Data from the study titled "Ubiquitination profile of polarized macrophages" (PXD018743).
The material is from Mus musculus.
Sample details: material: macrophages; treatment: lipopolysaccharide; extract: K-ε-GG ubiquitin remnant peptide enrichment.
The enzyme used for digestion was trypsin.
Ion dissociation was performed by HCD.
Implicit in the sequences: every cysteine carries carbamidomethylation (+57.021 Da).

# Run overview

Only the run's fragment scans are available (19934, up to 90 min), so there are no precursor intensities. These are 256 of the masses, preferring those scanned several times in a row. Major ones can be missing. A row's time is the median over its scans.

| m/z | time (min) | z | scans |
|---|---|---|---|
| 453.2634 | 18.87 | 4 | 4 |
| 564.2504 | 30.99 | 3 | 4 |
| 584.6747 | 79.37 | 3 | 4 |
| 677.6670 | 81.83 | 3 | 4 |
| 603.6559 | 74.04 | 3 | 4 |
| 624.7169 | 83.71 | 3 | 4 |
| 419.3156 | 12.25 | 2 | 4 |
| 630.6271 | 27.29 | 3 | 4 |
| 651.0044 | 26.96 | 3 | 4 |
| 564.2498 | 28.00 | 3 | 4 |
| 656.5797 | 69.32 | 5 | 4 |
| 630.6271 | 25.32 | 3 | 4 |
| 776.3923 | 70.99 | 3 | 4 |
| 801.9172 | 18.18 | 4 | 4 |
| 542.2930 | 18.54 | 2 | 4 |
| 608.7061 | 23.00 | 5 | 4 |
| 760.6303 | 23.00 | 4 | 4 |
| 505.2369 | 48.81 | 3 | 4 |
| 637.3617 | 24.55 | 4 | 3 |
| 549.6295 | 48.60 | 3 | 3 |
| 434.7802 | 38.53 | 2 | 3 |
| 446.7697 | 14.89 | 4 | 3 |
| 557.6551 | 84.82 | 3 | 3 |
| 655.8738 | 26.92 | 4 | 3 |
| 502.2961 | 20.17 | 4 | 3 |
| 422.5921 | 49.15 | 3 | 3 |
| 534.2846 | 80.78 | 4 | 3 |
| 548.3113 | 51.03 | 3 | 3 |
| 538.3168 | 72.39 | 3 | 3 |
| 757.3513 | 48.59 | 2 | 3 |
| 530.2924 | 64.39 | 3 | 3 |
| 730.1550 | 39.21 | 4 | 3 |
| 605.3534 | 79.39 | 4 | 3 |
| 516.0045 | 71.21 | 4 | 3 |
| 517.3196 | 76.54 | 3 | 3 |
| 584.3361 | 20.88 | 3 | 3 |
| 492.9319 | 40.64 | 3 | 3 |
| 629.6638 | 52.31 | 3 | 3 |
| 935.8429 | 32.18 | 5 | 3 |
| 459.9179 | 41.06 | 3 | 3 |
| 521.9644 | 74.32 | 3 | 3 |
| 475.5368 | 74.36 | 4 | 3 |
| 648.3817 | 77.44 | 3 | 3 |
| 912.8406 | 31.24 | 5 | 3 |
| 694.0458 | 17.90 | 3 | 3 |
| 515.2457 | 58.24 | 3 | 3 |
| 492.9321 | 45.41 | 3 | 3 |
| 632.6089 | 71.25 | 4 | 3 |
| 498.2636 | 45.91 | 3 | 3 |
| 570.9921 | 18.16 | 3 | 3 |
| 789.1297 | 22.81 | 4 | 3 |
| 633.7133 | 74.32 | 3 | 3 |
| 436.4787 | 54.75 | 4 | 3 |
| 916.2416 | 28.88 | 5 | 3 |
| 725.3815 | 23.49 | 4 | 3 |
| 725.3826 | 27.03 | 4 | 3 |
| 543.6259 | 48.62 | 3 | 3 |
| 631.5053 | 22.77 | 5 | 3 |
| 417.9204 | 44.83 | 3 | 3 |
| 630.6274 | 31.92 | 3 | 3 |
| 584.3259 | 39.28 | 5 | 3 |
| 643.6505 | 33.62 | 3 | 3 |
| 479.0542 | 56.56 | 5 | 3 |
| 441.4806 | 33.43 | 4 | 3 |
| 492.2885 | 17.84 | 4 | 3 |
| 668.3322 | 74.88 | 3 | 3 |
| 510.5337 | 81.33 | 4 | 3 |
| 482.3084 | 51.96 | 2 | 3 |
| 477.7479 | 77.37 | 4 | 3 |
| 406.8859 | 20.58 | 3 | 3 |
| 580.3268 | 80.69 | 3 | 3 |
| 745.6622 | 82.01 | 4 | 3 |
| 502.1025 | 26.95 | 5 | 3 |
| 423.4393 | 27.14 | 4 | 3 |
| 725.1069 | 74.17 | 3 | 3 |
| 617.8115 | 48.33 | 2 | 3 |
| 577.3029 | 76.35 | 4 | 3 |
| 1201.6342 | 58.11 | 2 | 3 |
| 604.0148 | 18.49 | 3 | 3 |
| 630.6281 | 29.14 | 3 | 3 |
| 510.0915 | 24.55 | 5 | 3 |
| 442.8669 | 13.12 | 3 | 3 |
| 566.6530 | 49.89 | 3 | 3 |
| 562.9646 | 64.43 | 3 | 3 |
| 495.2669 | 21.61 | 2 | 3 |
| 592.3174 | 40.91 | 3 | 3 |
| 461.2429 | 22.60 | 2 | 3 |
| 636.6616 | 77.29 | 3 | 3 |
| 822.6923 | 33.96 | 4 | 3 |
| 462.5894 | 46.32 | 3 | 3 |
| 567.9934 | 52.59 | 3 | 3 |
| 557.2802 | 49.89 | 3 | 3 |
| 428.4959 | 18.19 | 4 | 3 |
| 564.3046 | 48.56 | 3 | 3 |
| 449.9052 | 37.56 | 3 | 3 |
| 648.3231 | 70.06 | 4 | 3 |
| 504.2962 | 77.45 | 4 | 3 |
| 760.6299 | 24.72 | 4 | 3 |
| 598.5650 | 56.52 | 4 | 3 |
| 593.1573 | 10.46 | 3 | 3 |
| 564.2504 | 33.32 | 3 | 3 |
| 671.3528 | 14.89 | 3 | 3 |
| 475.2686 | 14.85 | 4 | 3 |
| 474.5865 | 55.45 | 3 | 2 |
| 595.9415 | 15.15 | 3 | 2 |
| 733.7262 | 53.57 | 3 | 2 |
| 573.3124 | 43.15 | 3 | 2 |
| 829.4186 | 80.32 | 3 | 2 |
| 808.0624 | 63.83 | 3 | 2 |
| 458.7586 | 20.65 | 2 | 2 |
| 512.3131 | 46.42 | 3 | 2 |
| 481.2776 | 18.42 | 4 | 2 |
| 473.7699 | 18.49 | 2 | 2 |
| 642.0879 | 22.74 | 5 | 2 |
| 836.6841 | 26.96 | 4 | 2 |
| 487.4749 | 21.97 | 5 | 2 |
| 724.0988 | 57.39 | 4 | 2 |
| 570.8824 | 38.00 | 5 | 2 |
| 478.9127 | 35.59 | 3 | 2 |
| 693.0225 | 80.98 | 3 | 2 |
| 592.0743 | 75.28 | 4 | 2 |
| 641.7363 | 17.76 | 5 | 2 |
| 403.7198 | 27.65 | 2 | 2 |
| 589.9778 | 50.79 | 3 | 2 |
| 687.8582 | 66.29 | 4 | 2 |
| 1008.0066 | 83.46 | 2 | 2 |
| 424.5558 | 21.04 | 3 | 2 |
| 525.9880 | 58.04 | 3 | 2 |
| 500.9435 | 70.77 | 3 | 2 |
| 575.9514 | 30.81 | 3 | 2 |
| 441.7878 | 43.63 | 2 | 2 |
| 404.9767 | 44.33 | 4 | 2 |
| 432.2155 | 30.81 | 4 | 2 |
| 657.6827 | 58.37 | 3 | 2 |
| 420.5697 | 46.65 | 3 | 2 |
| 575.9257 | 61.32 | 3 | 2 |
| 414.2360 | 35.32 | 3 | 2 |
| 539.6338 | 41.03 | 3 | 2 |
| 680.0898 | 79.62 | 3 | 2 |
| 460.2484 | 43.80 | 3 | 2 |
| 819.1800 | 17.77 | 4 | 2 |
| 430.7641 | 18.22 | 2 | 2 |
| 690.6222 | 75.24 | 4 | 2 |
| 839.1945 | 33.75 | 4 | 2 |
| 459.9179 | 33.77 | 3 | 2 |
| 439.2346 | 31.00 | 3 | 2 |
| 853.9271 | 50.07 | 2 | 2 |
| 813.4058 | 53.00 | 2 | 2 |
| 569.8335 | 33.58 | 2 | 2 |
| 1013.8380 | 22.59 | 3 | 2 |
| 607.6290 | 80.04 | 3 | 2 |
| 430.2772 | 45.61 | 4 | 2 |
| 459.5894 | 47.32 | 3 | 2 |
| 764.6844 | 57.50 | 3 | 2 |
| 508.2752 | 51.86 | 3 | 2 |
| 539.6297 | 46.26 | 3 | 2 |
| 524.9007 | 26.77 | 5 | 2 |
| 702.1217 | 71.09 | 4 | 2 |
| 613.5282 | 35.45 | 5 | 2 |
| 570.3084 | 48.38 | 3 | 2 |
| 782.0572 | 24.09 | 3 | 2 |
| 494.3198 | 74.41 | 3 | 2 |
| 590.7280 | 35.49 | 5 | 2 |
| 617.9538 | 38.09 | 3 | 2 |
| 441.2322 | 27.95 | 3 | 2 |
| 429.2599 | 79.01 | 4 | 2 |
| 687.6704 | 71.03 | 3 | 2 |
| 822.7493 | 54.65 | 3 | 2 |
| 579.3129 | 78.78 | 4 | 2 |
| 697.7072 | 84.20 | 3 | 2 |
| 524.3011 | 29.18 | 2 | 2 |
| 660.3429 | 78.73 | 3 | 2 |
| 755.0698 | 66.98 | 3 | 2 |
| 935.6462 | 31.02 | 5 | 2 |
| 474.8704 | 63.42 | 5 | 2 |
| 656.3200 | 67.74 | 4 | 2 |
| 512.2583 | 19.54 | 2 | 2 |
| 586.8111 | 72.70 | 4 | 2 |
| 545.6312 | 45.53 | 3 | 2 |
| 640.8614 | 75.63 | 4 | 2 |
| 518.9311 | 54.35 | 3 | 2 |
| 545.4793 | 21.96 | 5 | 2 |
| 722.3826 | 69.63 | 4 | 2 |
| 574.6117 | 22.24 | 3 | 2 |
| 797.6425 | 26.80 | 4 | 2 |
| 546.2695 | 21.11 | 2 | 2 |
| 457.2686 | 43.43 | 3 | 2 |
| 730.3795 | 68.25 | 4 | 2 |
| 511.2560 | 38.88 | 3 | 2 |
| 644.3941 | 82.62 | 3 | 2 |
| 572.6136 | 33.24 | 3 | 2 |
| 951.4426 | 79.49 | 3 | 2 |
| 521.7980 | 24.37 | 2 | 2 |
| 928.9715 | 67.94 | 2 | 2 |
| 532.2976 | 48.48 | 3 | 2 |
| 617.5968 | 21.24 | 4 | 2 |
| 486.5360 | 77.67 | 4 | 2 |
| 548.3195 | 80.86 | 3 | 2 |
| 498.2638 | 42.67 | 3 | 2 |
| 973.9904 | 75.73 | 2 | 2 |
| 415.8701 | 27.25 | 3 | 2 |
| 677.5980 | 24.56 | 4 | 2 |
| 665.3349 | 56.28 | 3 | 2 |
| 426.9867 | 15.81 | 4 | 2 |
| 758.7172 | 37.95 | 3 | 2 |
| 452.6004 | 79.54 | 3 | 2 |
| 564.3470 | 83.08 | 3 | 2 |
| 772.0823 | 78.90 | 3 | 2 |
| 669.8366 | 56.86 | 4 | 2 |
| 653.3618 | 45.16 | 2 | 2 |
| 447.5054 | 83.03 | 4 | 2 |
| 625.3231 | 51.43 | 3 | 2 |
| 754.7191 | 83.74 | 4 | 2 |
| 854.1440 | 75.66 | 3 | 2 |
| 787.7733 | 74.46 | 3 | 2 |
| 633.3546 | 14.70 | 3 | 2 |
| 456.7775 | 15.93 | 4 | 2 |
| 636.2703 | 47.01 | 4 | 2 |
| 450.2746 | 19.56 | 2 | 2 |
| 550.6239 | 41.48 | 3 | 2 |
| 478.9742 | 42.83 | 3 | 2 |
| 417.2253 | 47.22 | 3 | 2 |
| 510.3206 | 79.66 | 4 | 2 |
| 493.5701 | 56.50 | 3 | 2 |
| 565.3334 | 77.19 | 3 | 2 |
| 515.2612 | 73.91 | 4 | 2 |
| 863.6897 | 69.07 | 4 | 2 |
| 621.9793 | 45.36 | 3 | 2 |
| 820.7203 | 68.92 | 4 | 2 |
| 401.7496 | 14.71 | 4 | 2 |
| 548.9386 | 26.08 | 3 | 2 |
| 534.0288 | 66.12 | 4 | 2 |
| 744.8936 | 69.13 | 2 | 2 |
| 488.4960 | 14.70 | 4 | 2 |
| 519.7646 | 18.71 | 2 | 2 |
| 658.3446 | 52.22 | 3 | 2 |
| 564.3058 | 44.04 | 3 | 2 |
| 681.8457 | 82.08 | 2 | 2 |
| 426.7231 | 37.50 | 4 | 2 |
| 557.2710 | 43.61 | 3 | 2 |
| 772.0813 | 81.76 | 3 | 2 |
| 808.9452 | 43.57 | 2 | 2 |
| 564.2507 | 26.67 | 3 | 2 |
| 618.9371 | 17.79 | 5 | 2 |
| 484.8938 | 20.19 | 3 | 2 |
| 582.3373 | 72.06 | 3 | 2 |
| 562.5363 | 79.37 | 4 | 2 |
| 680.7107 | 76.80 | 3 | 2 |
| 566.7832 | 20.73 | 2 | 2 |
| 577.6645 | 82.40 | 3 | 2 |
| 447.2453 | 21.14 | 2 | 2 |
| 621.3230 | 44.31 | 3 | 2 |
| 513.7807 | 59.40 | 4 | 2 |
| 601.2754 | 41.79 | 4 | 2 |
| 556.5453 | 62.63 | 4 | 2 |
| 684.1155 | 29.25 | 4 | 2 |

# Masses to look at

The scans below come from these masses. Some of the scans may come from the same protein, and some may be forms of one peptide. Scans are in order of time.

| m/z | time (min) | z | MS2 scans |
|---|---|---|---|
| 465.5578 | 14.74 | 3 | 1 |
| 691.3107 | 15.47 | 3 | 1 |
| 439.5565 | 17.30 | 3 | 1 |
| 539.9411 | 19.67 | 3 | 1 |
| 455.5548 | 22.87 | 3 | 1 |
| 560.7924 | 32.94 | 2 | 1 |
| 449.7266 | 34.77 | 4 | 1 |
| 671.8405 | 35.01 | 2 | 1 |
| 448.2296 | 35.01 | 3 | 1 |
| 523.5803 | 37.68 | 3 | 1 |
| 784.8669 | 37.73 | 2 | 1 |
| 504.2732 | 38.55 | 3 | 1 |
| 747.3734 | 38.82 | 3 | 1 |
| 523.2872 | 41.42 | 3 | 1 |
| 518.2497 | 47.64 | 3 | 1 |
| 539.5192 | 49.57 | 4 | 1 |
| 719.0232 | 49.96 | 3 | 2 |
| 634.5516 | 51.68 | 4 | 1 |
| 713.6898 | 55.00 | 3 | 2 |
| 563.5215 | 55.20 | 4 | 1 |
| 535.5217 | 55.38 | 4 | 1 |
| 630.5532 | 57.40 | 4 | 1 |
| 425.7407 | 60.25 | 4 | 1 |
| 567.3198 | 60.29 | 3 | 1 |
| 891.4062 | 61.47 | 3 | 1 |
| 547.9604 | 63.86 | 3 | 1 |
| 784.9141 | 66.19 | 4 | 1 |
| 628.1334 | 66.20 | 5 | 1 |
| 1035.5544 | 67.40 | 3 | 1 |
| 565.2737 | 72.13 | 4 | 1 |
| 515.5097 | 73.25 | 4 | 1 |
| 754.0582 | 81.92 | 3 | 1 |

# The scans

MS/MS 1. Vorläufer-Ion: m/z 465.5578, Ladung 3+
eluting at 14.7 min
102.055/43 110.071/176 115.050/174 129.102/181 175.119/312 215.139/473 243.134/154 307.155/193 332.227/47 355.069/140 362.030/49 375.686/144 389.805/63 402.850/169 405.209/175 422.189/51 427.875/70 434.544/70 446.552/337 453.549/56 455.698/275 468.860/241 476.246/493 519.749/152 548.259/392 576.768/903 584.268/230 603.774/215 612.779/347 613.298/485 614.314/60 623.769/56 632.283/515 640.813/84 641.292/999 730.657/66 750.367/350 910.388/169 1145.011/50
Proposed peptide: IEK(gg)CHHATER
Assignment confidence: confident
Close rivals: nothing close
Peaks accounted for: 102.055 = Imm-E | 110.071 = Imm-H | 175.119 = y1 | 215.139 = a2 | 243.134 = b2 | 307.155 = y5^2+ | 375.686 = y6^2+ | 405.209 = y3 | 455.698 = y7^2+ | 476.246 = y4 | 576.768 = y8^2+ | 613.298 = y5 | 632.283 = y9-H2O^2+ | 641.292 = y9^2+ | 750.367 = y6 | 910.388 = y7

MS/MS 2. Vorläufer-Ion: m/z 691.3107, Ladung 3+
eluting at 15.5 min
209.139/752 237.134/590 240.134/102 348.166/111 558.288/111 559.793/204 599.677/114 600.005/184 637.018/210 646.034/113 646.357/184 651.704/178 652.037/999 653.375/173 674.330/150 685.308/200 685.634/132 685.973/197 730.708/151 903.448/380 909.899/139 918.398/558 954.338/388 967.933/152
Proposed peptide: HVEDEDNDSKEQEK(gg)QK
Assignment confidence: probable
Close rivals: nothing close
Peaks accounted for: 209.139 = a2 | 237.134 = b2 | 348.166 = b3-H2O | 559.793 = y8^2+ | 646.357 = y4 | 674.330 = y10^2+ | 685.308 = p-H2O^3+ | 685.634 = p-NH3^3+ | 685.973 = p-NH3^3+ M+1 | 903.448 = y6 | 918.398 = y14^2+ | 954.338 = b8 | 967.933 = y15^2+

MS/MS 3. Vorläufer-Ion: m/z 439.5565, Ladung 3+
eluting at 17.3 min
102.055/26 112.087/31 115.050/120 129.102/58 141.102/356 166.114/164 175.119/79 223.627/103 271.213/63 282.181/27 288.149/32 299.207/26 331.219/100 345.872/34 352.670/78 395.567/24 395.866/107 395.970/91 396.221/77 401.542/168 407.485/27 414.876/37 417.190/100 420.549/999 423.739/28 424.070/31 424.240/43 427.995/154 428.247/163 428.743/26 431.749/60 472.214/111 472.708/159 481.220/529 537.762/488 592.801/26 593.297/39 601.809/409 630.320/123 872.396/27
Proposed peptide: K(gg)LQEEEDRR
Assignment confidence: confident
Close rivals: nothing close
Peaks accounted for: 102.055 = Imm-E | 112.087 = Imm-R-NH3 | 166.114 = y2^2+ | 175.119 = y1 | 223.627 = y3^2+ | 288.149 = y4^2+ | 331.219 = y2 | 352.670 = y5^2+ | 417.190 = y6^2+ | 472.214 = y7-H2O^2+ | 472.708 = y7-NH3^2+ | 481.220 = y7^2+ | 537.762 = y8^2+

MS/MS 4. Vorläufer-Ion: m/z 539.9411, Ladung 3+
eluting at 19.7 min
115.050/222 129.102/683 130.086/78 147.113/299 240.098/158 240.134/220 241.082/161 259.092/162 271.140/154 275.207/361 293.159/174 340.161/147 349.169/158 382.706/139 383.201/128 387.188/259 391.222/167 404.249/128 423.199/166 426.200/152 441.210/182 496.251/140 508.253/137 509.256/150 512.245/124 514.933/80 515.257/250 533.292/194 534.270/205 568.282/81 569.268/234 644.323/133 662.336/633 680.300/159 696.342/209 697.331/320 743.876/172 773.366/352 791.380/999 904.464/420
Proposed peptide: QSK(gg)QQLEEEEKK
Assignment confidence: confident
Close rivals: nothing close
Peaks accounted for: 129.102 = y1-H2O | 130.086 = y1-NH3 | 147.113 = y1 | 241.082 = int EE-H2O | 259.092 = int EE | 275.207 = y2 | 349.169 = b5-NH3^2+ | 387.188 = y6-H2O^2+ | 404.249 = y3 | 441.210 = b3-NH3 | 508.253 = y8-NH3^2+ | 533.292 = y4 | 534.270 = p-NH3^3+ | 568.282 = b4-H2O | 569.268 = b4-NH3 | 644.323 = y5-H2O | 662.336 = y5 | 696.342 = b5-H2O | 697.331 = b5-NH3 | 773.366 = y6-H2O | 791.380 = y6 | 904.464 = y7

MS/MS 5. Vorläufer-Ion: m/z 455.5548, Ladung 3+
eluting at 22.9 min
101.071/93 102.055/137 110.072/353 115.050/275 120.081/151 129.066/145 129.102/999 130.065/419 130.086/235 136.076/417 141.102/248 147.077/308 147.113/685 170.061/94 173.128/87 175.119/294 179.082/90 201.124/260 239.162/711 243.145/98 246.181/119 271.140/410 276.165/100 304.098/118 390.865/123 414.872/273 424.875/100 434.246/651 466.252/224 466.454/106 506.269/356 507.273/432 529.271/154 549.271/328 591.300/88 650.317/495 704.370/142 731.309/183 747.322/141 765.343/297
Proposed peptide: AK(gg)TNADTDGMVK
Assignment confidence: confident
Close rivals: nothing close
Peaks accounted for: 129.102 = y1-H2O | 130.086 = y1-NH3 | 147.113 = y1 | 246.181 = y2 | 304.098 = int DGM | 434.246 = y4 | 529.271 = b4 | 549.271 = y5 | 650.317 = y6 | 765.343 = y7

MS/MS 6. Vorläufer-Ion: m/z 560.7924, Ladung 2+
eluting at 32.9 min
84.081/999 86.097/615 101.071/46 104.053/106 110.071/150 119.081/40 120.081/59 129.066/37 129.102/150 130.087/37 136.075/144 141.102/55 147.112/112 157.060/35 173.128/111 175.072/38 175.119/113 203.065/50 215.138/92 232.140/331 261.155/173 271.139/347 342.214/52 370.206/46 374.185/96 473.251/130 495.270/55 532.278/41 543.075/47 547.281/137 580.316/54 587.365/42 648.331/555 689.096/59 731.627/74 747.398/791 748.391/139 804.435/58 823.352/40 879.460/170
Proposed peptide: MK(gg)VTSLDGR
Assignment confidence: confident
Close rivals: nothing close
Peaks accounted for: 86.097 = Imm-L/I | 104.053 = Imm-M | 175.119 = y1 | 232.140 = y2 | 342.214 = int K(gg)V | 374.185 = b2 | 473.251 = b3 | 495.270 = y8^2+ | 547.281 = y5 | 648.331 = y6 | 747.398 = y7

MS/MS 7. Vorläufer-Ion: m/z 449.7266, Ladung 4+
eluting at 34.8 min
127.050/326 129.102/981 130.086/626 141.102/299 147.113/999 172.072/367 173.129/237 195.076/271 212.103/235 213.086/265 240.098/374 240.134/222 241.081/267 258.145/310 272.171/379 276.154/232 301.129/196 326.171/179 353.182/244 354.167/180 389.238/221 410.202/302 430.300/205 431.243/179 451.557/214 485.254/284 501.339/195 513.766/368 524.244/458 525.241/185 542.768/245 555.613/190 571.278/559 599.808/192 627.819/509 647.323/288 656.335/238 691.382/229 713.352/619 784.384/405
Proposed peptide: QEIGNLDK(gg)HEELEK
Assignment confidence: confident
Close rivals: nothing close
Peaks accounted for: 129.102 = y1-H2O | 130.086 = y1-NH3 | 147.113 = y1 | 172.072 = int GN | 240.098 = b2-H2O | 241.081 = b2-NH3 | 258.145 = y2-H2O | 276.154 = y2 | 353.182 = b3-H2O | 354.167 = b3-NH3 | 389.238 = y3 | 410.202 = b4-H2O | 513.766 = y7^2+ | 524.244 = b5-H2O | 571.278 = y8^2+ | 627.819 = y9^2+ | 647.323 = y5 | 713.352 = y11^2+ | 784.384 = y6

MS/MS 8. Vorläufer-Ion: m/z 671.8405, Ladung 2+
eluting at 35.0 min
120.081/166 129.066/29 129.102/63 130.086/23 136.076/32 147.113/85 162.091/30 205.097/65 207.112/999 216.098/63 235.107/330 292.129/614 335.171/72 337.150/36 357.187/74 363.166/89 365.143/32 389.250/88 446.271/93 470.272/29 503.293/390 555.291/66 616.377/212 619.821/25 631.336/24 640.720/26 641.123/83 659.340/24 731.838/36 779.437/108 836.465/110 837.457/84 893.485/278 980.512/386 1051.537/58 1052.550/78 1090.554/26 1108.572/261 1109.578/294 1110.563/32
Proposed peptide: SFGASGGYIGGK(gg)K
Assignment confidence: confident
Close rivals: nothing close
Peaks accounted for: 120.081 = Imm-F | 129.066 = int GA | 129.102 = y1-H2O | 130.086 = y1-NH3 | 136.076 = Imm-Y | 147.113 = y1 | 205.097 = int FG | 207.112 = a2 | 216.098 = int GAS | 235.107 = b2 | 292.129 = b3 | 335.171 = a4 | 357.187 = int GGK(gg) | 363.166 = b4 | 365.143 = int SGGY | 389.250 = y2 | 446.271 = y3 | 470.272 = int IGGK(gg) | 503.293 = y4 | 616.377 = y5 | 779.437 = y6 | 836.465 = y7 | 893.485 = y8 | 980.512 = y9 | 1090.554 = y11-H2O | 1108.572 = y11 | 1109.578 = y11 M+1

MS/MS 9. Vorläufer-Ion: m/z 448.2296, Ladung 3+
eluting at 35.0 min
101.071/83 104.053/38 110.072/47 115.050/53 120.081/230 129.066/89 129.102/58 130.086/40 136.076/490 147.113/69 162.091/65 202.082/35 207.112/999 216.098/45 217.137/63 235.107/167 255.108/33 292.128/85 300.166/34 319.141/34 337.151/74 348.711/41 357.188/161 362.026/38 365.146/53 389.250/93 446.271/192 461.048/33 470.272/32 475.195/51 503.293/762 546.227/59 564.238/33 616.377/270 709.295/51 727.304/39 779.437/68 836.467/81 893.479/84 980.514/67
Same neutral mass as scan 8, at another charge and at about the same time. Recurring here: scan 8's y2, y3, y4, y5, y6, y7, y8 and y9.
Proposed peptide: SFGASGGYIGGK(gg)K
Assignment confidence: confident
Close rivals: nothing close
Peaks accounted for: 101.071 = int GA-CO | 115.050 = int GG | 120.081 = Imm-F | 129.066 = int GA | 129.102 = y1-H2O | 130.086 = y1-NH3 | 136.076 = Imm-Y | 147.113 = y1 | 202.082 = int SGG | 207.112 = a2 | 216.098 = int GAS | 235.107 = b2 | 292.128 = b3 | 300.166 = int GK(gg) | 357.188 = int GGK(gg) | 365.146 = int SGGY | 389.250 = y2 | 446.271 = y3 | 470.272 = int IGGK(gg) | 503.293 = y4 | 546.227 = b7-H2O | 564.238 = b7 | 616.377 = y5 | 709.295 = b8-H2O | 727.304 = b8 | 779.437 = y6 | 836.467 = y7 | 893.479 = y8 | 980.514 = y9

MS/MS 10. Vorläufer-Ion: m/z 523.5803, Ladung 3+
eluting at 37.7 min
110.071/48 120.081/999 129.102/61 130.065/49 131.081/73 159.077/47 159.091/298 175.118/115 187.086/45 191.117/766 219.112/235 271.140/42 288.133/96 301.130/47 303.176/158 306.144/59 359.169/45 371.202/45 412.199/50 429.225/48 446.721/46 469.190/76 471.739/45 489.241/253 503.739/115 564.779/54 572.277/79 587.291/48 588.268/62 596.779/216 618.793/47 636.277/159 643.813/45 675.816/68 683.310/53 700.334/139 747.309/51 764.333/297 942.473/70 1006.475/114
Proposed peptide: AFSAWK(gg)QM(ox)GEQR
Assignment confidence: confident
Close rivals: nothing close
Peaks accounted for: 120.081 = Imm-F | 131.081 = int SA-CO | 159.077 = int SA | 159.091 = Imm-W | 175.118 = y1 | 191.117 = a2 | 219.112 = b2 | 288.133 = b3-H2O | 303.176 = y2 | 306.144 = b3 | 359.169 = b4-H2O | 371.202 = int K(gg)Q | 429.225 = int WK(gg) | 471.739 = y7-CH4SO^2+ | 489.241 = y4 | 503.739 = y7^2+ | 564.779 = y8-CH4SO^2+ | 572.277 = y5-CH4SO | 587.291 = int SAWK(gg) | 588.268 = y8-NH3^2+ | 596.779 = y8^2+ | 636.277 = y5 | 643.813 = y10-CH4SO^2+ | 675.816 = y10^2+ | 700.334 = y6-CH4SO | 747.309 = y6-NH3 | 764.333 = y6 | 942.473 = y7-CH4SO | 1006.475 = y7

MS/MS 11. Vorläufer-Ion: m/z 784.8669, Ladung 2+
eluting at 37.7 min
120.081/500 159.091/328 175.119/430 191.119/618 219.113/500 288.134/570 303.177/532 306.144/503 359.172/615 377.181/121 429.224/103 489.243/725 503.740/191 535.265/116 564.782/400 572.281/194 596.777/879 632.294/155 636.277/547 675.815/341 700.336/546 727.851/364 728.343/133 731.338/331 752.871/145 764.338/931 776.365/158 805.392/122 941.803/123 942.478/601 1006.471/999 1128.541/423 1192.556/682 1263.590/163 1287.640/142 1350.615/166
The same neutral mass as scan 10, at another charge and at about the same time. The peaks in common include that scan's y2, y4, y5, y6, y7, y7^2+, y8^2+ and y10^2+.
Proposed peptide: AFSAWK(gg)QM(ox)GEQR
Assignment confidence: confident
Close rivals: nothing close
Peaks accounted for: 120.081 = Imm-F | 159.091 = Imm-W | 175.119 = y1 | 191.119 = a2 | 219.113 = b2 | 288.134 = b3-H2O | 303.177 = y2 | 306.144 = b3 | 359.172 = b4-H2O | 377.181 = b4 | 429.224 = int WK(gg) | 489.243 = y4 | 503.740 = y7^2+ | 564.782 = y8-CH4SO^2+ | 572.281 = y5-CH4SO | 596.777 = y8^2+ | 632.294 = y9^2+ | 636.277 = y5 | 675.815 = y10^2+ | 700.336 = y6-CH4SO | 752.871 = p-CH4SO^2+ | 764.338 = y6 | 805.392 = b6 | 942.478 = y7-CH4SO | 1006.471 = y7 | 1192.556 = y8 | 1263.590 = y9 | 1350.615 = y10

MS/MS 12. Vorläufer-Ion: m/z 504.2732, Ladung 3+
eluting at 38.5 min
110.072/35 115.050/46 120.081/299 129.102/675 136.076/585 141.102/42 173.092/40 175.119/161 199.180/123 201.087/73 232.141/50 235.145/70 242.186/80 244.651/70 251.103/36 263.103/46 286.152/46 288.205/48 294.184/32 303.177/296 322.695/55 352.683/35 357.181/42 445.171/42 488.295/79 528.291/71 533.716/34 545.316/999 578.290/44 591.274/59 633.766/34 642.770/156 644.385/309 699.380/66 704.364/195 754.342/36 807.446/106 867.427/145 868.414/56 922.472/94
Proposed peptide: LKEAFDYVK(gg)QR
Assignment confidence: confident
Close rivals: nothing close
Peaks accounted for: 120.081 = Imm-F | 136.076 = Imm-Y | 173.092 = int EA-CO | 175.119 = y1 | 201.087 = int EA | 242.186 = b2 | 263.103 = int FD | 286.152 = y2-NH3 | 303.177 = y2 | 322.695 = y4^2+ | 352.683 = b6^2+ | 528.291 = y3-NH3 | 545.316 = y3 | 644.385 = y4 | 704.364 = b6 | 807.446 = y5 | 867.427 = b7 | 922.472 = y6

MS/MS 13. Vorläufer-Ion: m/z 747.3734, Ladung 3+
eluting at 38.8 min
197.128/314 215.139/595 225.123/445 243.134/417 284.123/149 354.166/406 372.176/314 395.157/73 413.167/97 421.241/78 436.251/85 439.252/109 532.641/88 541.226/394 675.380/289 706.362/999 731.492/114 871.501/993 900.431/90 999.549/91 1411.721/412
Proposed peptide: ELEIESQPGEEQPVSK(gg)QAK
Assignment confidence: probable
Close rivals: nothing close
Peaks accounted for: 197.128 = int PV | 215.139 = a2 | 225.123 = b2-H2O | 243.134 = b2 | 284.123 = int PGE | 354.166 = b3-H2O | 372.176 = b3 | 413.167 = int PGEE | 436.251 = y7^2+ | 541.226 = int PGEEQ | 675.380 = y5 | 706.362 = y12^2+ | 871.501 = y7 | 999.549 = y8 | 1411.721 = y12

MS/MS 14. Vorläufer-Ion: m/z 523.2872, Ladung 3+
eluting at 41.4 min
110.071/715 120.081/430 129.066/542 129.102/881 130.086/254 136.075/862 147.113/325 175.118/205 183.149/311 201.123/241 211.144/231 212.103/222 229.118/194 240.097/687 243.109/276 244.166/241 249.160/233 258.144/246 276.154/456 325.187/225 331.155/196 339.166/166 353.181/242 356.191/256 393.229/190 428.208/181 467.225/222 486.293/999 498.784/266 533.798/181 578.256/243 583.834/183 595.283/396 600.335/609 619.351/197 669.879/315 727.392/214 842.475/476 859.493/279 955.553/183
Proposed peptide: EQLNQIK(gg)NPIEK
Assignment confidence: confident
Close rivals: nothing close
Peaks accounted for: 129.102 = y1-H2O | 130.086 = y1-NH3 | 147.113 = y1 | 240.097 = b2-H2O | 258.144 = y2-H2O | 276.154 = y2 | 325.187 = int NPI | 353.181 = b3-H2O | 356.191 = int QLN | 467.225 = b4-H2O | 486.293 = y4 | 533.798 = y8-NH3^2+ | 595.283 = b5-H2O | 600.335 = y5 | 842.475 = y6 | 955.553 = y7

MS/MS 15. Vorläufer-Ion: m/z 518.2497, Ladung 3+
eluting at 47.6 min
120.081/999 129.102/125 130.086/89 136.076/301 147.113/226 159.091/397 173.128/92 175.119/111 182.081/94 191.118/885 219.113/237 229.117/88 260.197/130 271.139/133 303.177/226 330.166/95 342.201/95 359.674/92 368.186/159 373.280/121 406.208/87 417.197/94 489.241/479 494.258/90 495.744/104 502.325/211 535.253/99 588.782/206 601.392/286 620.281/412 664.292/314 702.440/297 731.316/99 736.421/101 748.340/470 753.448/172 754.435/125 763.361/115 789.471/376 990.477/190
Against scan 10, this peptide measures about 15.99 Da lighter. Shared peaks include scan 10's b2, y1, y2 and y4. Shifted by that mass, divided by the ion's charge: scan 10's y5 to 620.281, y6 to 748.340, y7 to 990.477, y7^2+ to 495.744, y8^2+ to 588.782.
Proposed peptide: AFSAWK(gg)QMGEQR
Assignment confidence: confident
Close rivals: nothing close
Peaks accounted for: 120.081 = Imm-F | 159.091 = Imm-W | 175.119 = y1 | 191.118 = a2 | 219.113 = b2 | 303.177 = y2 | 489.241 = y4 | 495.744 = y7^2+ | 588.782 = y8^2+ | 620.281 = y5 | 731.316 = y6-NH3 | 748.340 = y6 | 990.477 = y7

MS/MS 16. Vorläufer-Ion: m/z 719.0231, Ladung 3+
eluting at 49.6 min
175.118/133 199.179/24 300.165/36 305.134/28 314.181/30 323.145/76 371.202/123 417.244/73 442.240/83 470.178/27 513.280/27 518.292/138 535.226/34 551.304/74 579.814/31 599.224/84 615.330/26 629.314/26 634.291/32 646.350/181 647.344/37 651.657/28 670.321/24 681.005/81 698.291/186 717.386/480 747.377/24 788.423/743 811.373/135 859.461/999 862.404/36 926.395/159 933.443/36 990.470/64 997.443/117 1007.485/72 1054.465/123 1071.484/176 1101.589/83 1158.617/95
Proposed peptide: ANHM(ox)EVLDAGK(gg)AAAQTLER
Assignment confidence: confident
Close rivals: nothing close
Peaks accounted for: 175.118 = y1 | 300.165 = int GK(gg) | 305.134 = b3-H2O | 314.181 = int K(gg)A | 323.145 = b3 | 371.202 = int AGK(gg) | 417.244 = y3 | 442.240 = int AGK(gg)A | 470.178 = b4 | 518.292 = y4 | 535.226 = b5-CH4SO | 551.304 = y9^2+ | 579.814 = y10^2+ | 599.224 = b5 | 615.330 = y11^2+ | 634.291 = b6-CH4SO | 646.350 = y5 | 698.291 = b6 | 717.386 = y6 | 747.377 = b7-CH4SO | 788.423 = y7 | 811.373 = b7 | 859.461 = y8 | 862.404 = b8-CH4SO | 926.395 = b8 | 933.443 = b9-CH4SO | 997.443 = b9 | 1054.465 = b10 | 1101.589 = y9 | 1158.617 = y10

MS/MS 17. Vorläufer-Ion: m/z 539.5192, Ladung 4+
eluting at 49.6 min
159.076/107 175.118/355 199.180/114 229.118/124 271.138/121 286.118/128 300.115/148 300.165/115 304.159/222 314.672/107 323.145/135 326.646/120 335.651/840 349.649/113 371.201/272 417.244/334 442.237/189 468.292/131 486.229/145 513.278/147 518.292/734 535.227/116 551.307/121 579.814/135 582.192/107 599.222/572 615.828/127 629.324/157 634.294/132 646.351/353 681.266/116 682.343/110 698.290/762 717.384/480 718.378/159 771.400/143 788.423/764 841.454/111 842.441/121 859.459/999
Same neutral mass as scan 16, in a different charge state and at about the same time. The peaks in common include that scan's y3, y4, y5, y6, y7, y8, y9^2+ and y10^2+.
Proposed peptide: ANHM(ox)EVLDAGK(gg)AAAQTLER
Assignment confidence: confident
Close rivals: nothing close
Peaks accounted for: 175.118 = y1 | 229.118 = int EV | 271.138 = int AAQ | 300.115 = b5^2+ | 300.165 = int GK(gg) | 304.159 = y2 | 314.672 = y5-H2O^2+ | 323.145 = b3 | 349.649 = b6^2+ | 371.201 = int AGK(gg) | 417.244 = y3 | 442.237 = int AGK(gg)A | 486.229 = int DAGK(gg) | 518.292 = y4 | 535.227 = b5-CH4SO | 551.307 = y9^2+ | 579.814 = y10^2+ | 582.192 = b5-NH3 | 599.222 = b5 | 629.324 = y5-NH3 | 634.294 = b6-CH4SO | 646.351 = y5 | 681.266 = b6-NH3 | 698.290 = b6 | 717.384 = y6 | 771.400 = y7-NH3 | 788.423 = y7 | 841.454 = y8-H2O | 842.441 = y8-NH3 | 859.459 = y8

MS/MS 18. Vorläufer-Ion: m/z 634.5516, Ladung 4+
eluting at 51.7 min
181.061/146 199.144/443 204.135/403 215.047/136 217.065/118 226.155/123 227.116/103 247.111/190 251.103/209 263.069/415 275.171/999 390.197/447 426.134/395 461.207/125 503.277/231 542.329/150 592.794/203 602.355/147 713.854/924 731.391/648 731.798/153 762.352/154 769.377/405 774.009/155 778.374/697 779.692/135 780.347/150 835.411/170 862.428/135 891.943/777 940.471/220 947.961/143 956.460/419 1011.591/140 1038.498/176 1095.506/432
Proposed peptide: VVM(ox)DYENLEK(gg)ANHMEVLDAGK
Assignment confidence: confident
Close rivals: nothing close
Peaks accounted for: 199.144 = b2 | 204.135 = y2 | 247.111 = int VM(ox) | 263.069 = int M(ox)D | 275.171 = y3 | 390.197 = y4 | 426.134 = int M(ox)DY | 461.207 = b4 | 503.277 = y5 | 592.794 = y11^2+ | 602.355 = y6 | 713.854 = y12^2+ | 731.391 = y7 | 769.377 = y13-H2O^2+ | 778.374 = y13^2+ | 779.692 = y19^3+ | 862.428 = y8 | 891.943 = y15^2+ | 947.961 = y16-NH3^2+ | 956.460 = y16^2+ | 1095.506 = y18^2+

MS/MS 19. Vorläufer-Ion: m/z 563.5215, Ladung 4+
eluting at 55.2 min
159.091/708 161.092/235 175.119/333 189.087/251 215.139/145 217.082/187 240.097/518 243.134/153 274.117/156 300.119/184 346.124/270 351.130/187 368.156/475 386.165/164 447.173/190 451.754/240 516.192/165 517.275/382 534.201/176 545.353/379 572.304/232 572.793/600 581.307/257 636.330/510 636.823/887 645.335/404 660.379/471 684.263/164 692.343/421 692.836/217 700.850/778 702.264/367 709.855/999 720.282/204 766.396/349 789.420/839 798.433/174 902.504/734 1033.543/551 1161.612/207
Proposed peptide: TSEESWIEQQMLEDK(gg)KR
Assignment confidence: possible
Close rivals: TSEESWIEQQMLEDKK(gg)R (possible)
The fragments leave the site open.
Fragments explained for the first candidate: 159.091 = Imm-W | 161.092 = a2 | 175.119 = y1 | 189.087 = b2 | 215.139 = int IE-CO | 217.082 = int SE | 243.134 = int IE | 274.117 = int SW | 300.119 = b3-H2O | 346.124 = int SEE | 368.156 = int EQQ-H2O | 386.165 = int EQQ | 447.173 = b4 | 451.754 = y6^2+ | 516.192 = b5-H2O | 517.275 = y7^2+ | 534.201 = b5 | 545.353 = y3 | 572.304 = y8-H2O^2+ | 572.793 = y8-NH3^2+ | 581.307 = y8^2+ | 636.330 = y9-H2O^2+ | 636.823 = y9-NH3^2+ | 645.335 = y9^2+ | 660.379 = y4 | 700.850 = y10-H2O^2+ | 709.855 = y10^2+ | 720.282 = b6 | 766.396 = y11^2+ | 789.420 = y5 | 902.504 = y6 | 1033.543 = y7 | 1161.612 = y8

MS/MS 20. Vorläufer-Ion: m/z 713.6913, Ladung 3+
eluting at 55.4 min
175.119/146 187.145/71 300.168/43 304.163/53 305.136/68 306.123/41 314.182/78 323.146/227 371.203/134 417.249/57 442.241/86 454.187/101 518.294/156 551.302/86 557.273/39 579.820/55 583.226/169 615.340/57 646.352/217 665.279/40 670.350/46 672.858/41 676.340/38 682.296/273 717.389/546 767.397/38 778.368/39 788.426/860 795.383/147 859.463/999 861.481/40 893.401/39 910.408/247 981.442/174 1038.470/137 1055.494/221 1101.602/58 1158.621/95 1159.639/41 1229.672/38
Relative to scan 16, the neutral mass is about 16.00 Da lighter. Recurring here: scan 16's y6, y7, y8, y9, y9^2+, y10, y10^2+ and y11^2+. Shifted by that mass: that scan's b4 to 454.187, b5 to 583.226, b6 to 682.296, b7 to 795.383, b8 to 910.408.
Proposed peptide: ANHMEVLDAGK(gg)AAAQTLER
Assignment confidence: confident
Close rivals: nothing close
Peaks accounted for: 175.119 = y1 | 300.168 = int GK(gg) | 304.163 = y2 | 305.136 = b3-H2O | 306.123 = b3-NH3 | 314.182 = int K(gg)A | 323.146 = b3 | 371.203 = int AGK(gg) | 417.249 = y3 | 442.241 = int AGK(gg)A | 454.187 = b4 | 518.294 = y4 | 551.302 = y9^2+ | 579.820 = y10^2+ | 583.226 = b5 | 615.340 = y11^2+ | 646.352 = y5 | 665.279 = b6-NH3 | 682.296 = b6 | 717.389 = y6 | 788.426 = y7 | 795.383 = b7 | 859.463 = y8 | 910.408 = b8 | 981.442 = b9 | 1038.470 = b10 | 1101.602 = y9 | 1158.621 = y10 | 1229.672 = y11

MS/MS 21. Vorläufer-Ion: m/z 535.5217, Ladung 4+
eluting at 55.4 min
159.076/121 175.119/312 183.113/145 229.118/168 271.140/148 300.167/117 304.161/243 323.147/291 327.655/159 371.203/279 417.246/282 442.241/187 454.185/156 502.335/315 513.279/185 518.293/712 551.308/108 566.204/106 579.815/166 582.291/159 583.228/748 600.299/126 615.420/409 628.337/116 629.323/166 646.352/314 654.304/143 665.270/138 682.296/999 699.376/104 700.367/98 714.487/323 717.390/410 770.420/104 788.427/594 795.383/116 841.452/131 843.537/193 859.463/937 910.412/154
Same neutral mass as scan 20, in a different charge state and at about the same time. The peaks in common include that scan's y3, y4, y5, y6, y7, y8, y9^2+ and y10^2+.
Proposed peptide: ANHMEVLDAGK(gg)AAAQTLER
Assignment confidence: confident
Close rivals: nothing close
Peaks accounted for: 175.119 = y1 | 229.118 = int EV | 271.140 = int AAQ | 300.167 = int GK(gg) | 304.161 = y2 | 323.147 = b3 | 371.203 = int AGK(gg) | 417.246 = y3 | 442.241 = int AGK(gg)A | 454.185 = b4 | 518.293 = y4 | 551.308 = y9^2+ | 566.204 = b5-NH3 | 579.815 = y10^2+ | 583.228 = b5 | 628.337 = y5-H2O | 629.323 = y5-NH3 | 646.352 = y5 | 654.304 = a6 | 665.270 = b6-NH3 | 682.296 = b6 | 699.376 = y6-H2O | 700.367 = y6-NH3 | 717.390 = y6 | 770.420 = y7-H2O | 788.427 = y7 | 795.383 = b7 | 841.452 = y8-H2O | 859.463 = y8 | 910.412 = b8

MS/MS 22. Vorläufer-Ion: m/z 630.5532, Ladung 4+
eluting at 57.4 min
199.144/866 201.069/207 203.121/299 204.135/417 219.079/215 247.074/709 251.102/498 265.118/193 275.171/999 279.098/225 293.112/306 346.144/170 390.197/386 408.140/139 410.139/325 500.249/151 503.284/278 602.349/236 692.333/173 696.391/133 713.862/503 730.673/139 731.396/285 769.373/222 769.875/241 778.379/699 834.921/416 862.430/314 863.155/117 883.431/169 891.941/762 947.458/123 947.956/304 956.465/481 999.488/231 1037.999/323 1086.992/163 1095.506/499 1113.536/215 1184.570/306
Relative to scan 18, this peptide measures about 15.99 Da lighter. The peaks in common include that scan's y6, y7, y8, y12^2+, y13^2+, y15^2+, y16^2+ and y18^2+.
Proposed peptide: VVMDYENLEK(gg)ANHMEVLDAGK
Assignment confidence: confident
Close rivals: nothing close
Peaks accounted for: 199.144 = b2 | 204.135 = y2 | 219.079 = int MD-CO | 247.074 = int MD | 251.102 = int DY-CO | 265.118 = int YE-CO | 275.171 = y3 | 279.098 = int DY | 293.112 = int YE | 346.144 = int VMD | 390.197 = y4 | 408.140 = int DYE | 410.139 = int MDY | 500.249 = y9^2+ | 503.284 = y5 | 602.349 = y6 | 692.333 = y17^3+ | 713.862 = y12^2+ | 730.673 = y18^3+ | 731.396 = y7 | 769.373 = y13-H2O^2+ | 769.875 = y13-H2O^2+ M+1 | 778.379 = y13^2+ | 834.921 = y14^2+ | 862.430 = y8 | 883.431 = y15-NH3^2+ | 891.941 = y15^2+ | 947.458 = y16-H2O^2+ | 947.956 = y16-NH3^2+ | 956.465 = y16^2+ | 999.488 = y9 | 1037.999 = y17^2+ | 1086.992 = y18-NH3^2+ | 1095.506 = y18^2+ | 1113.536 = y10 | 1184.570 = y11

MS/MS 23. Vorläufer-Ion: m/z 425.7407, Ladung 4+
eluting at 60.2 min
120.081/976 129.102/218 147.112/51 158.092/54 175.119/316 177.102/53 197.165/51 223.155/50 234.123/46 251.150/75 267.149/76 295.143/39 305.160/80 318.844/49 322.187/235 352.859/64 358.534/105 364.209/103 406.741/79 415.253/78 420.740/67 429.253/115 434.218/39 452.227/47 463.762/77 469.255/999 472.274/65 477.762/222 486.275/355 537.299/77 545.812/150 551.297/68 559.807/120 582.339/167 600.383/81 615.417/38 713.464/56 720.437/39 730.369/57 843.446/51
Proposed peptide: KLVEHLHNFIFFR
Assignment confidence: confident
Close rivals: nothing close
Peaks accounted for: 120.081 = Imm-F | 158.092 = y1-NH3 | 175.119 = y1 | 223.155 = int HL-CO | 251.150 = int HL | 267.149 = int FF-CO | 295.143 = int FF | 305.160 = y2-NH3 | 322.187 = y2 | 420.740 = b7-NH3^2+ | 429.253 = b7^2+ | 452.227 = y3-NH3 | 469.255 = y3 | 477.762 = b8-NH3^2+ | 486.275 = b8^2+ | 551.297 = b9-NH3^2+ | 559.807 = b9^2+ | 582.339 = y4 | 720.437 = b6 | 843.446 = y6

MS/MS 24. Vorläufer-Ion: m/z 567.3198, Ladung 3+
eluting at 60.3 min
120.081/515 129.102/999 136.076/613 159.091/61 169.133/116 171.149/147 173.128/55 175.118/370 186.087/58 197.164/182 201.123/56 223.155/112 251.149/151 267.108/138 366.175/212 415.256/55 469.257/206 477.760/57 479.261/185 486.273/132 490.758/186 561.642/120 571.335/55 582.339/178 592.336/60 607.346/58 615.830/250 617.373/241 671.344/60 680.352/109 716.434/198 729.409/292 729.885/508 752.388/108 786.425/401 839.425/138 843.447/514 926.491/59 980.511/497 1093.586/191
The same neutral mass as scan 23, in a different charge state and at about the same time. The peaks in common include that scan's b8^2+, y1, y3, y4 and y6.
Proposed peptide: KLVEHLHNFIFFR
Assignment confidence: confident
Close rivals: nothing close
Peaks accounted for: 120.081 = Imm-F | 175.118 = y1 | 223.155 = int HL-CO | 251.149 = int HL | 267.108 = int EH | 366.175 = int VEH | 469.257 = y3 | 477.760 = b8-NH3^2+ | 479.261 = int LVEH | 486.273 = b8^2+ | 490.758 = y7^2+ | 561.642 = p-NH3^3+ | 582.339 = y4 | 615.830 = y9^2+ | 671.344 = y10-H2O^2+ | 680.352 = y10^2+ | 729.409 = y5 | 729.885 = y11^2+ | 786.425 = y12^2+ | 843.447 = y6 | 980.511 = y7 | 1093.586 = y8

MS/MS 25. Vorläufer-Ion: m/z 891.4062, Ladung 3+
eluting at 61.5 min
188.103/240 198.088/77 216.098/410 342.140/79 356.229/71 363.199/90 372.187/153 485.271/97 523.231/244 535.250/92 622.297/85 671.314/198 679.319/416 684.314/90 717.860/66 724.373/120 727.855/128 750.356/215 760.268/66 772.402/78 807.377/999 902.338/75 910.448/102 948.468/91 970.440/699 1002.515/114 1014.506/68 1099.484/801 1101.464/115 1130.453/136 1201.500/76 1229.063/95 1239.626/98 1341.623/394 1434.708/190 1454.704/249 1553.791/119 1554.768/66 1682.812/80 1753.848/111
Proposed peptide: NTGSCQEAAAEVLK(gg)EYGAGVCSTR
Assignment confidence: confident
Close rivals: nothing close
Peaks accounted for: 188.103 = a2 | 198.088 = b2-H2O | 216.098 = b2 | 342.140 = b4-H2O | 356.229 = int LK(gg) | 363.199 = y3 | 372.187 = int K(gg)E | 485.271 = int LK(gg)E | 523.231 = y4 | 535.250 = int K(gg)EY | 622.297 = y5 | 671.314 = y11^2+ | 679.319 = y6 | 727.855 = y12^2+ | 750.356 = y7 | 807.377 = y8 | 902.338 = b9-NH3 | 948.468 = y17^2+ | 970.440 = y9 | 1099.484 = y10 | 1229.063 = y22^2+ | 1341.623 = y11 | 1454.704 = y12 | 1682.812 = y14 | 1753.848 = y15

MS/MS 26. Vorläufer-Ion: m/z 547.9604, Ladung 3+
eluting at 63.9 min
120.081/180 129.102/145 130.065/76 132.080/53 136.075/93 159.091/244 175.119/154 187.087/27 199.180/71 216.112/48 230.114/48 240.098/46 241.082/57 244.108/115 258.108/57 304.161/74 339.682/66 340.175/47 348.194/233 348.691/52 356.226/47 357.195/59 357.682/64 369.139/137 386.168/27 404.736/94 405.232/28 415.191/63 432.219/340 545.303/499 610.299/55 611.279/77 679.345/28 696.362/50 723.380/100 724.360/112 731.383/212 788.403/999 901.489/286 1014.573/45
Proposed peptide: QEQK(gg)LLGWLQER
Assignment confidence: confident
Close rivals: nothing close
Peaks accounted for: 159.091 = Imm-W | 175.119 = y1 | 216.112 = int GW-CO | 230.114 = a2 | 240.098 = b2-H2O | 241.082 = b2-NH3 | 244.108 = int GW | 258.108 = b2 | 304.161 = y2 | 356.226 = int K(gg)L | 357.682 = y5-NH3^2+ | 369.139 = b3-NH3 | 386.168 = b3 | 415.191 = y3-NH3 | 432.219 = y3 | 545.303 = y4 | 610.299 = b4-H2O | 611.279 = b4-NH3 | 723.380 = b5-H2O | 724.360 = b5-NH3 | 731.383 = y5 | 788.403 = y6 | 901.489 = y7 | 1014.573 = y8

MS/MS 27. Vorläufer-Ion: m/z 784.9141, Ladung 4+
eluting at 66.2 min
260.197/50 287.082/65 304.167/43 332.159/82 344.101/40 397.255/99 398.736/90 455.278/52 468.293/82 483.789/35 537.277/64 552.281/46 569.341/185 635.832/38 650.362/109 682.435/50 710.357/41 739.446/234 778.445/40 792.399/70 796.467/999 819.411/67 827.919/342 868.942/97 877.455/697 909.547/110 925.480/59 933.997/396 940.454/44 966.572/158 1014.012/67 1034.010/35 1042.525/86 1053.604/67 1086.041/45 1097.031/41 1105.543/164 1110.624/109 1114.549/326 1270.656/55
Proposed peptide: W(diox)LLQHTEYRPQVAVICGSGLGGLTAHLK
Assignment confidence: probable
Close rivals: nothing close
Peaks accounted for: 260.197 = y2 | 304.167 = a2 | 332.159 = b2 | 397.255 = y3 | 398.736 = y8^2+ | 455.278 = y9^2+ | 468.293 = y4 | 483.789 = y10^2+ | 552.281 = b13^3+ | 569.341 = y5 | 635.832 = y13^2+ | 710.357 = b5 | 739.446 = y7 | 792.399 = b12^2+ | 796.467 = y8 | 819.411 = b13-NH3^2+ | 827.919 = b13^2+ | 868.942 = b14-NH3^2+ | 877.455 = b14^2+ | 909.547 = y9 | 925.480 = b15-NH3^2+ | 933.997 = b15^2+ | 940.454 = b7 | 966.572 = y10 | 1014.012 = b16^2+ | 1034.010 = b17-NH3^2+ | 1042.525 = b17^2+ | 1053.604 = y11 | 1086.041 = b18^2+ | 1105.543 = b19-H2O^2+ | 1110.624 = y12 | 1114.549 = b19^2+ | 1270.656 = y13

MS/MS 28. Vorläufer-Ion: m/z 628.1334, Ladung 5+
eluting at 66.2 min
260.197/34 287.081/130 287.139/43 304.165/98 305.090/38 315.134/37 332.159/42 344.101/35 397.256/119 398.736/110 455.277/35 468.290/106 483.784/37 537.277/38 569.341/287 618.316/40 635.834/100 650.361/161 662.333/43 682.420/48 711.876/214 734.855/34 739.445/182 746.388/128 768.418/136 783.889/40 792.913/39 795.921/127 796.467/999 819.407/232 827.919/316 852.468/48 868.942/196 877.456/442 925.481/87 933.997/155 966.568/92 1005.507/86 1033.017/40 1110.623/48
Same neutral mass as scan 27, in a different charge state and at about the same time. Shared peaks include scan 27's y7, y8, y8^2+, y9^2+, y10, y10^2+, y12 and y13^2+.
Proposed peptide: W(diox)LLQHTEYRPQVAVICGSGLGGLTAHLK
Assignment confidence: probable
Close rivals: nothing close
Peaks accounted for: 260.197 = y2 | 287.081 = int CGS-H2O | 304.165 = a2 | 305.090 = int CGS | 332.159 = b2 | 397.256 = y3 | 398.736 = y8^2+ | 455.277 = y9^2+ | 468.290 = y4 | 483.784 = y10^2+ | 569.341 = y5 | 635.834 = y13^2+ | 682.420 = y6 | 739.445 = y7 | 768.418 = y16-H2O^2+ | 783.889 = b12-NH3^2+ | 796.467 = y8 | 819.407 = b13-NH3^2+ | 827.919 = b13^2+ | 868.942 = b14-NH3^2+ | 877.456 = b14^2+ | 925.481 = b15-NH3^2+ | 933.997 = b15^2+ | 966.568 = y10 | 1005.507 = b16-NH3^2+ | 1110.623 = y12

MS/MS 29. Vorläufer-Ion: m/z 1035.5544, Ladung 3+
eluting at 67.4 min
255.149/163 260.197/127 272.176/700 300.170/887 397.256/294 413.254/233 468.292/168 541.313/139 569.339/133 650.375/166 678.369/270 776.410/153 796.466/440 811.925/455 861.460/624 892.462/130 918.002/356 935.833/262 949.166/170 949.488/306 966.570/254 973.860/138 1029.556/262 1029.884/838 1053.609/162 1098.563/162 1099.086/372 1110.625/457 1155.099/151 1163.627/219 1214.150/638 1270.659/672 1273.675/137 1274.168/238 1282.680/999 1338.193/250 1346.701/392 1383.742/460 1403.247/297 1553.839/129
Against scan 27, this peptide measures about 31.99 Da lighter. Recurring here: that scan's y3, y4, y5, y8, y10, y11, y12 and y13. Shifted by that mass, divided by the ion's charge: that scan's b2 to 300.170, b5 to 678.369, b12^2+ to 776.410, b13^2+ to 811.925, b14^2+ to 861.460.
Proposed peptide: WLLQHTEYRPQVAVICGSGLGGLTAHLK
Assignment confidence: confident
Close rivals: nothing close
Peaks accounted for: 260.197 = y2 | 272.176 = a2 | 300.170 = b2 | 397.256 = y3 | 413.254 = b3 | 468.292 = y4 | 541.313 = b4 | 569.339 = y5 | 650.375 = a5 | 678.369 = b5 | 776.410 = b12^2+ | 796.466 = y8 | 811.925 = b13^2+ | 861.460 = b14^2+ | 918.002 = b15^2+ | 935.833 = y26^3+ | 966.570 = y10 | 1029.556 = p-H2O^3+ | 1029.884 = p-NH3^3+ | 1053.609 = y11 | 1098.563 = b19^2+ | 1110.625 = y12 | 1155.099 = b20^2+ | 1163.627 = y22^2+ | 1214.150 = y23^2+ | 1270.659 = y13 | 1273.675 = y24-H2O^2+ | 1274.168 = y24-NH3^2+ | 1282.680 = y24^2+ | 1338.193 = y25-NH3^2+ | 1346.701 = y25^2+ | 1383.742 = y14 | 1403.247 = y26^2+ | 1553.839 = y16

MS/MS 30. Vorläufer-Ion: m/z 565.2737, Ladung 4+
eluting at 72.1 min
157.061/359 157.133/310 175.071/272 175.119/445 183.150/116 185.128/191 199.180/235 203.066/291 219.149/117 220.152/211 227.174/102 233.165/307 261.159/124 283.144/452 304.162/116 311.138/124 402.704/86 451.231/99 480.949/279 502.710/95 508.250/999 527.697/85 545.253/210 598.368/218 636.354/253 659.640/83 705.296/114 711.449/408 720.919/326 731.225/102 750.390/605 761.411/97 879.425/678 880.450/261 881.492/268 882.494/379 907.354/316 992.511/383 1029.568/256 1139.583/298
Proposed peptide: unknown

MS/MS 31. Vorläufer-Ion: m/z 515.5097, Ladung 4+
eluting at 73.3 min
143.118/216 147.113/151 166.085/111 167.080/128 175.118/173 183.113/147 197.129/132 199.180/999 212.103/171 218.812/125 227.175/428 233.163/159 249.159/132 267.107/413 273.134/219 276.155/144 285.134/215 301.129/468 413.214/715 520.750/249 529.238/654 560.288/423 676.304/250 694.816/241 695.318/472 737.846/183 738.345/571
Proposed peptide: not identified

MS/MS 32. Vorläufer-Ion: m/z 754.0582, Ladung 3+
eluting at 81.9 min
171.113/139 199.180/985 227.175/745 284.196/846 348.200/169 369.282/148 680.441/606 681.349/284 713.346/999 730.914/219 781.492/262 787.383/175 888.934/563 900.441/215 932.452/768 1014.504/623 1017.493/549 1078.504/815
Proposed peptide: LLGLSGFFPLHPMM(ox)ITNAER
Assignment confidence: possible
Close rivals: LLGLSGFFPLHPM(ox)MITNAER (unlikely)
The fragments leave the site open.
Fragments explained for the first candidate: 171.113 = int LG | 199.180 = a2 | 227.175 = b2 | 284.196 = b3 | 348.200 = int PLH | 681.349 = y12-CH4SO^2+ | 713.346 = y12^2+ | 888.934 = y15^2+ | 900.441 = y16-CH4SO^2+ | 932.452 = y16^2+ | 1014.504 = y9-CH4SO | 1017.493 = y18^2+ | 1078.504 = y9

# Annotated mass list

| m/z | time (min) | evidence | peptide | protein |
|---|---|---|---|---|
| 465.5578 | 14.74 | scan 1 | IEK(gg)CHHATER | Sptlc2 |
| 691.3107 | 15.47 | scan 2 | HVEDEDNDSKEQEK(gg)QK | Cerk |
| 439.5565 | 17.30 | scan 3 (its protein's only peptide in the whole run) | K(gg)LQEEEDRR | Mindy2 (rests on one peptide) |
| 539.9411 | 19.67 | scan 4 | QSK(gg)QQLEEEEKK | Cerk |
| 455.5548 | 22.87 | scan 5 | AK(gg)TNADTDGMVK | Dld |
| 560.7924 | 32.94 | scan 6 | MK(gg)VTSLDGR | Dusp5 |
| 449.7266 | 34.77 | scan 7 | QEIGNLDK(gg)HEELEK | Sptlc2 |
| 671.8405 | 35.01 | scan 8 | SFGASGGYIGGK(gg)K | Sptlc2 |
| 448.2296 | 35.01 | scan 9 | SFGASGGYIGGK(gg)K | Sptlc2 |
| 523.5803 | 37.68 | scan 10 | AFSAWK(gg)QM(ox)GEQR | a variant or close relative of Pnp |
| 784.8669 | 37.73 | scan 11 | AFSAWK(gg)QM(ox)GEQR | a variant or close relative of Pnp |
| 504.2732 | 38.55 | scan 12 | LKEAFDYVK(gg)QR | Dusp5 |
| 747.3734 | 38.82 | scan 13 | ELEIESQPGEEQPVSK(gg)QAK | Utp6 |
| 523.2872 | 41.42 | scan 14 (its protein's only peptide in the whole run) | EQLNQIK(gg)NPIEK | Jag1 (rests on one peptide) |
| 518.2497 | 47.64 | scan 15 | AFSAWK(gg)QMGEQR | a variant or close relative of Pnp |
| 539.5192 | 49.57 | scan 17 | ANHM(ox)EVLDAGK(gg)AAAQTLER | Pnp |
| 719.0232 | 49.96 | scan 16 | ANHM(ox)EVLDAGK(gg)AAAQTLER | Pnp |
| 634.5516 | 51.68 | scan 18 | VVM(ox)DYENLEK(gg)ANHMEVLDAGK | Pnp |
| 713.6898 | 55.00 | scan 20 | ANHMEVLDAGK(gg)AAAQTLER | Pnp |
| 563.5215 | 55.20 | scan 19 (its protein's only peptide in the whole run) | TSEESWIEQQMLEDK(gg)KR (site uncertain) | Otud5 (rests on one peptide) |
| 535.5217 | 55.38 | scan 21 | ANHMEVLDAGK(gg)AAAQTLER | Pnp |
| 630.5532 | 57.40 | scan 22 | VVMDYENLEK(gg)ANHMEVLDAGK | Pnp |
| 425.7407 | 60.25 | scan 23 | KLVEHLHNFIFFR | Abcd3 |
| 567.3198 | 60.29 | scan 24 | KLVEHLHNFIFFR | Abcd3 |
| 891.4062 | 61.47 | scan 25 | NTGSCQEAAAEVLK(gg)EYGAGVCSTR | Sptlc2 |
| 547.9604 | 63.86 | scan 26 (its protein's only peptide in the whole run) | QEQK(gg)LLGWLQER | Itpripl2 (rests on one peptide) |
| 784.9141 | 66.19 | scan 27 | W(diox)LLQHTEYRPQVAVICGSGLGGLTAHLK | Pnp |
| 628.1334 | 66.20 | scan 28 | W(diox)LLQHTEYRPQVAVICGSGLGGLTAHLK | Pnp |
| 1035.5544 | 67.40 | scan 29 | WLLQHTEYRPQVAVICGSGLGGLTAHLK | Pnp |
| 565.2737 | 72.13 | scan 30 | not assigned | - |
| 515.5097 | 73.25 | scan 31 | not assigned | - |
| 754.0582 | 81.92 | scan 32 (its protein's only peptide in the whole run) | LLGLSGFFPLHPMM(ox)ITNAER (site uncertain) | Mrps16 (rests on one peptide) |

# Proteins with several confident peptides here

- Scans 1, 7, 8, 9 and 25: 4 peptides of Serine palmitoyltransferase 2 (Sptlc2, P97363). These scans cover residues 94-103, 182-219 and 378-390 of its 560 residues.
- Scans 2 and 4: 2 peptides of Ceramide kinase (Cerk, Q8K4Q7). These scans cover residues 356-367 and 464-479 of its 531 residues.
- Scans 6 and 12: 2 peptides of Dual specificity protein phosphatase (Dusp5, Q1HL35). These scans cover residues 1-9 and 286-296 of its 384 residues.
- Scans 10, 11, 15, 16, 17, 18, 20, 21, 22, 27, 28 and 29: 4 peptides of Purine nucleoside phosphorylase (Pnp, P23492) or of its close relatives.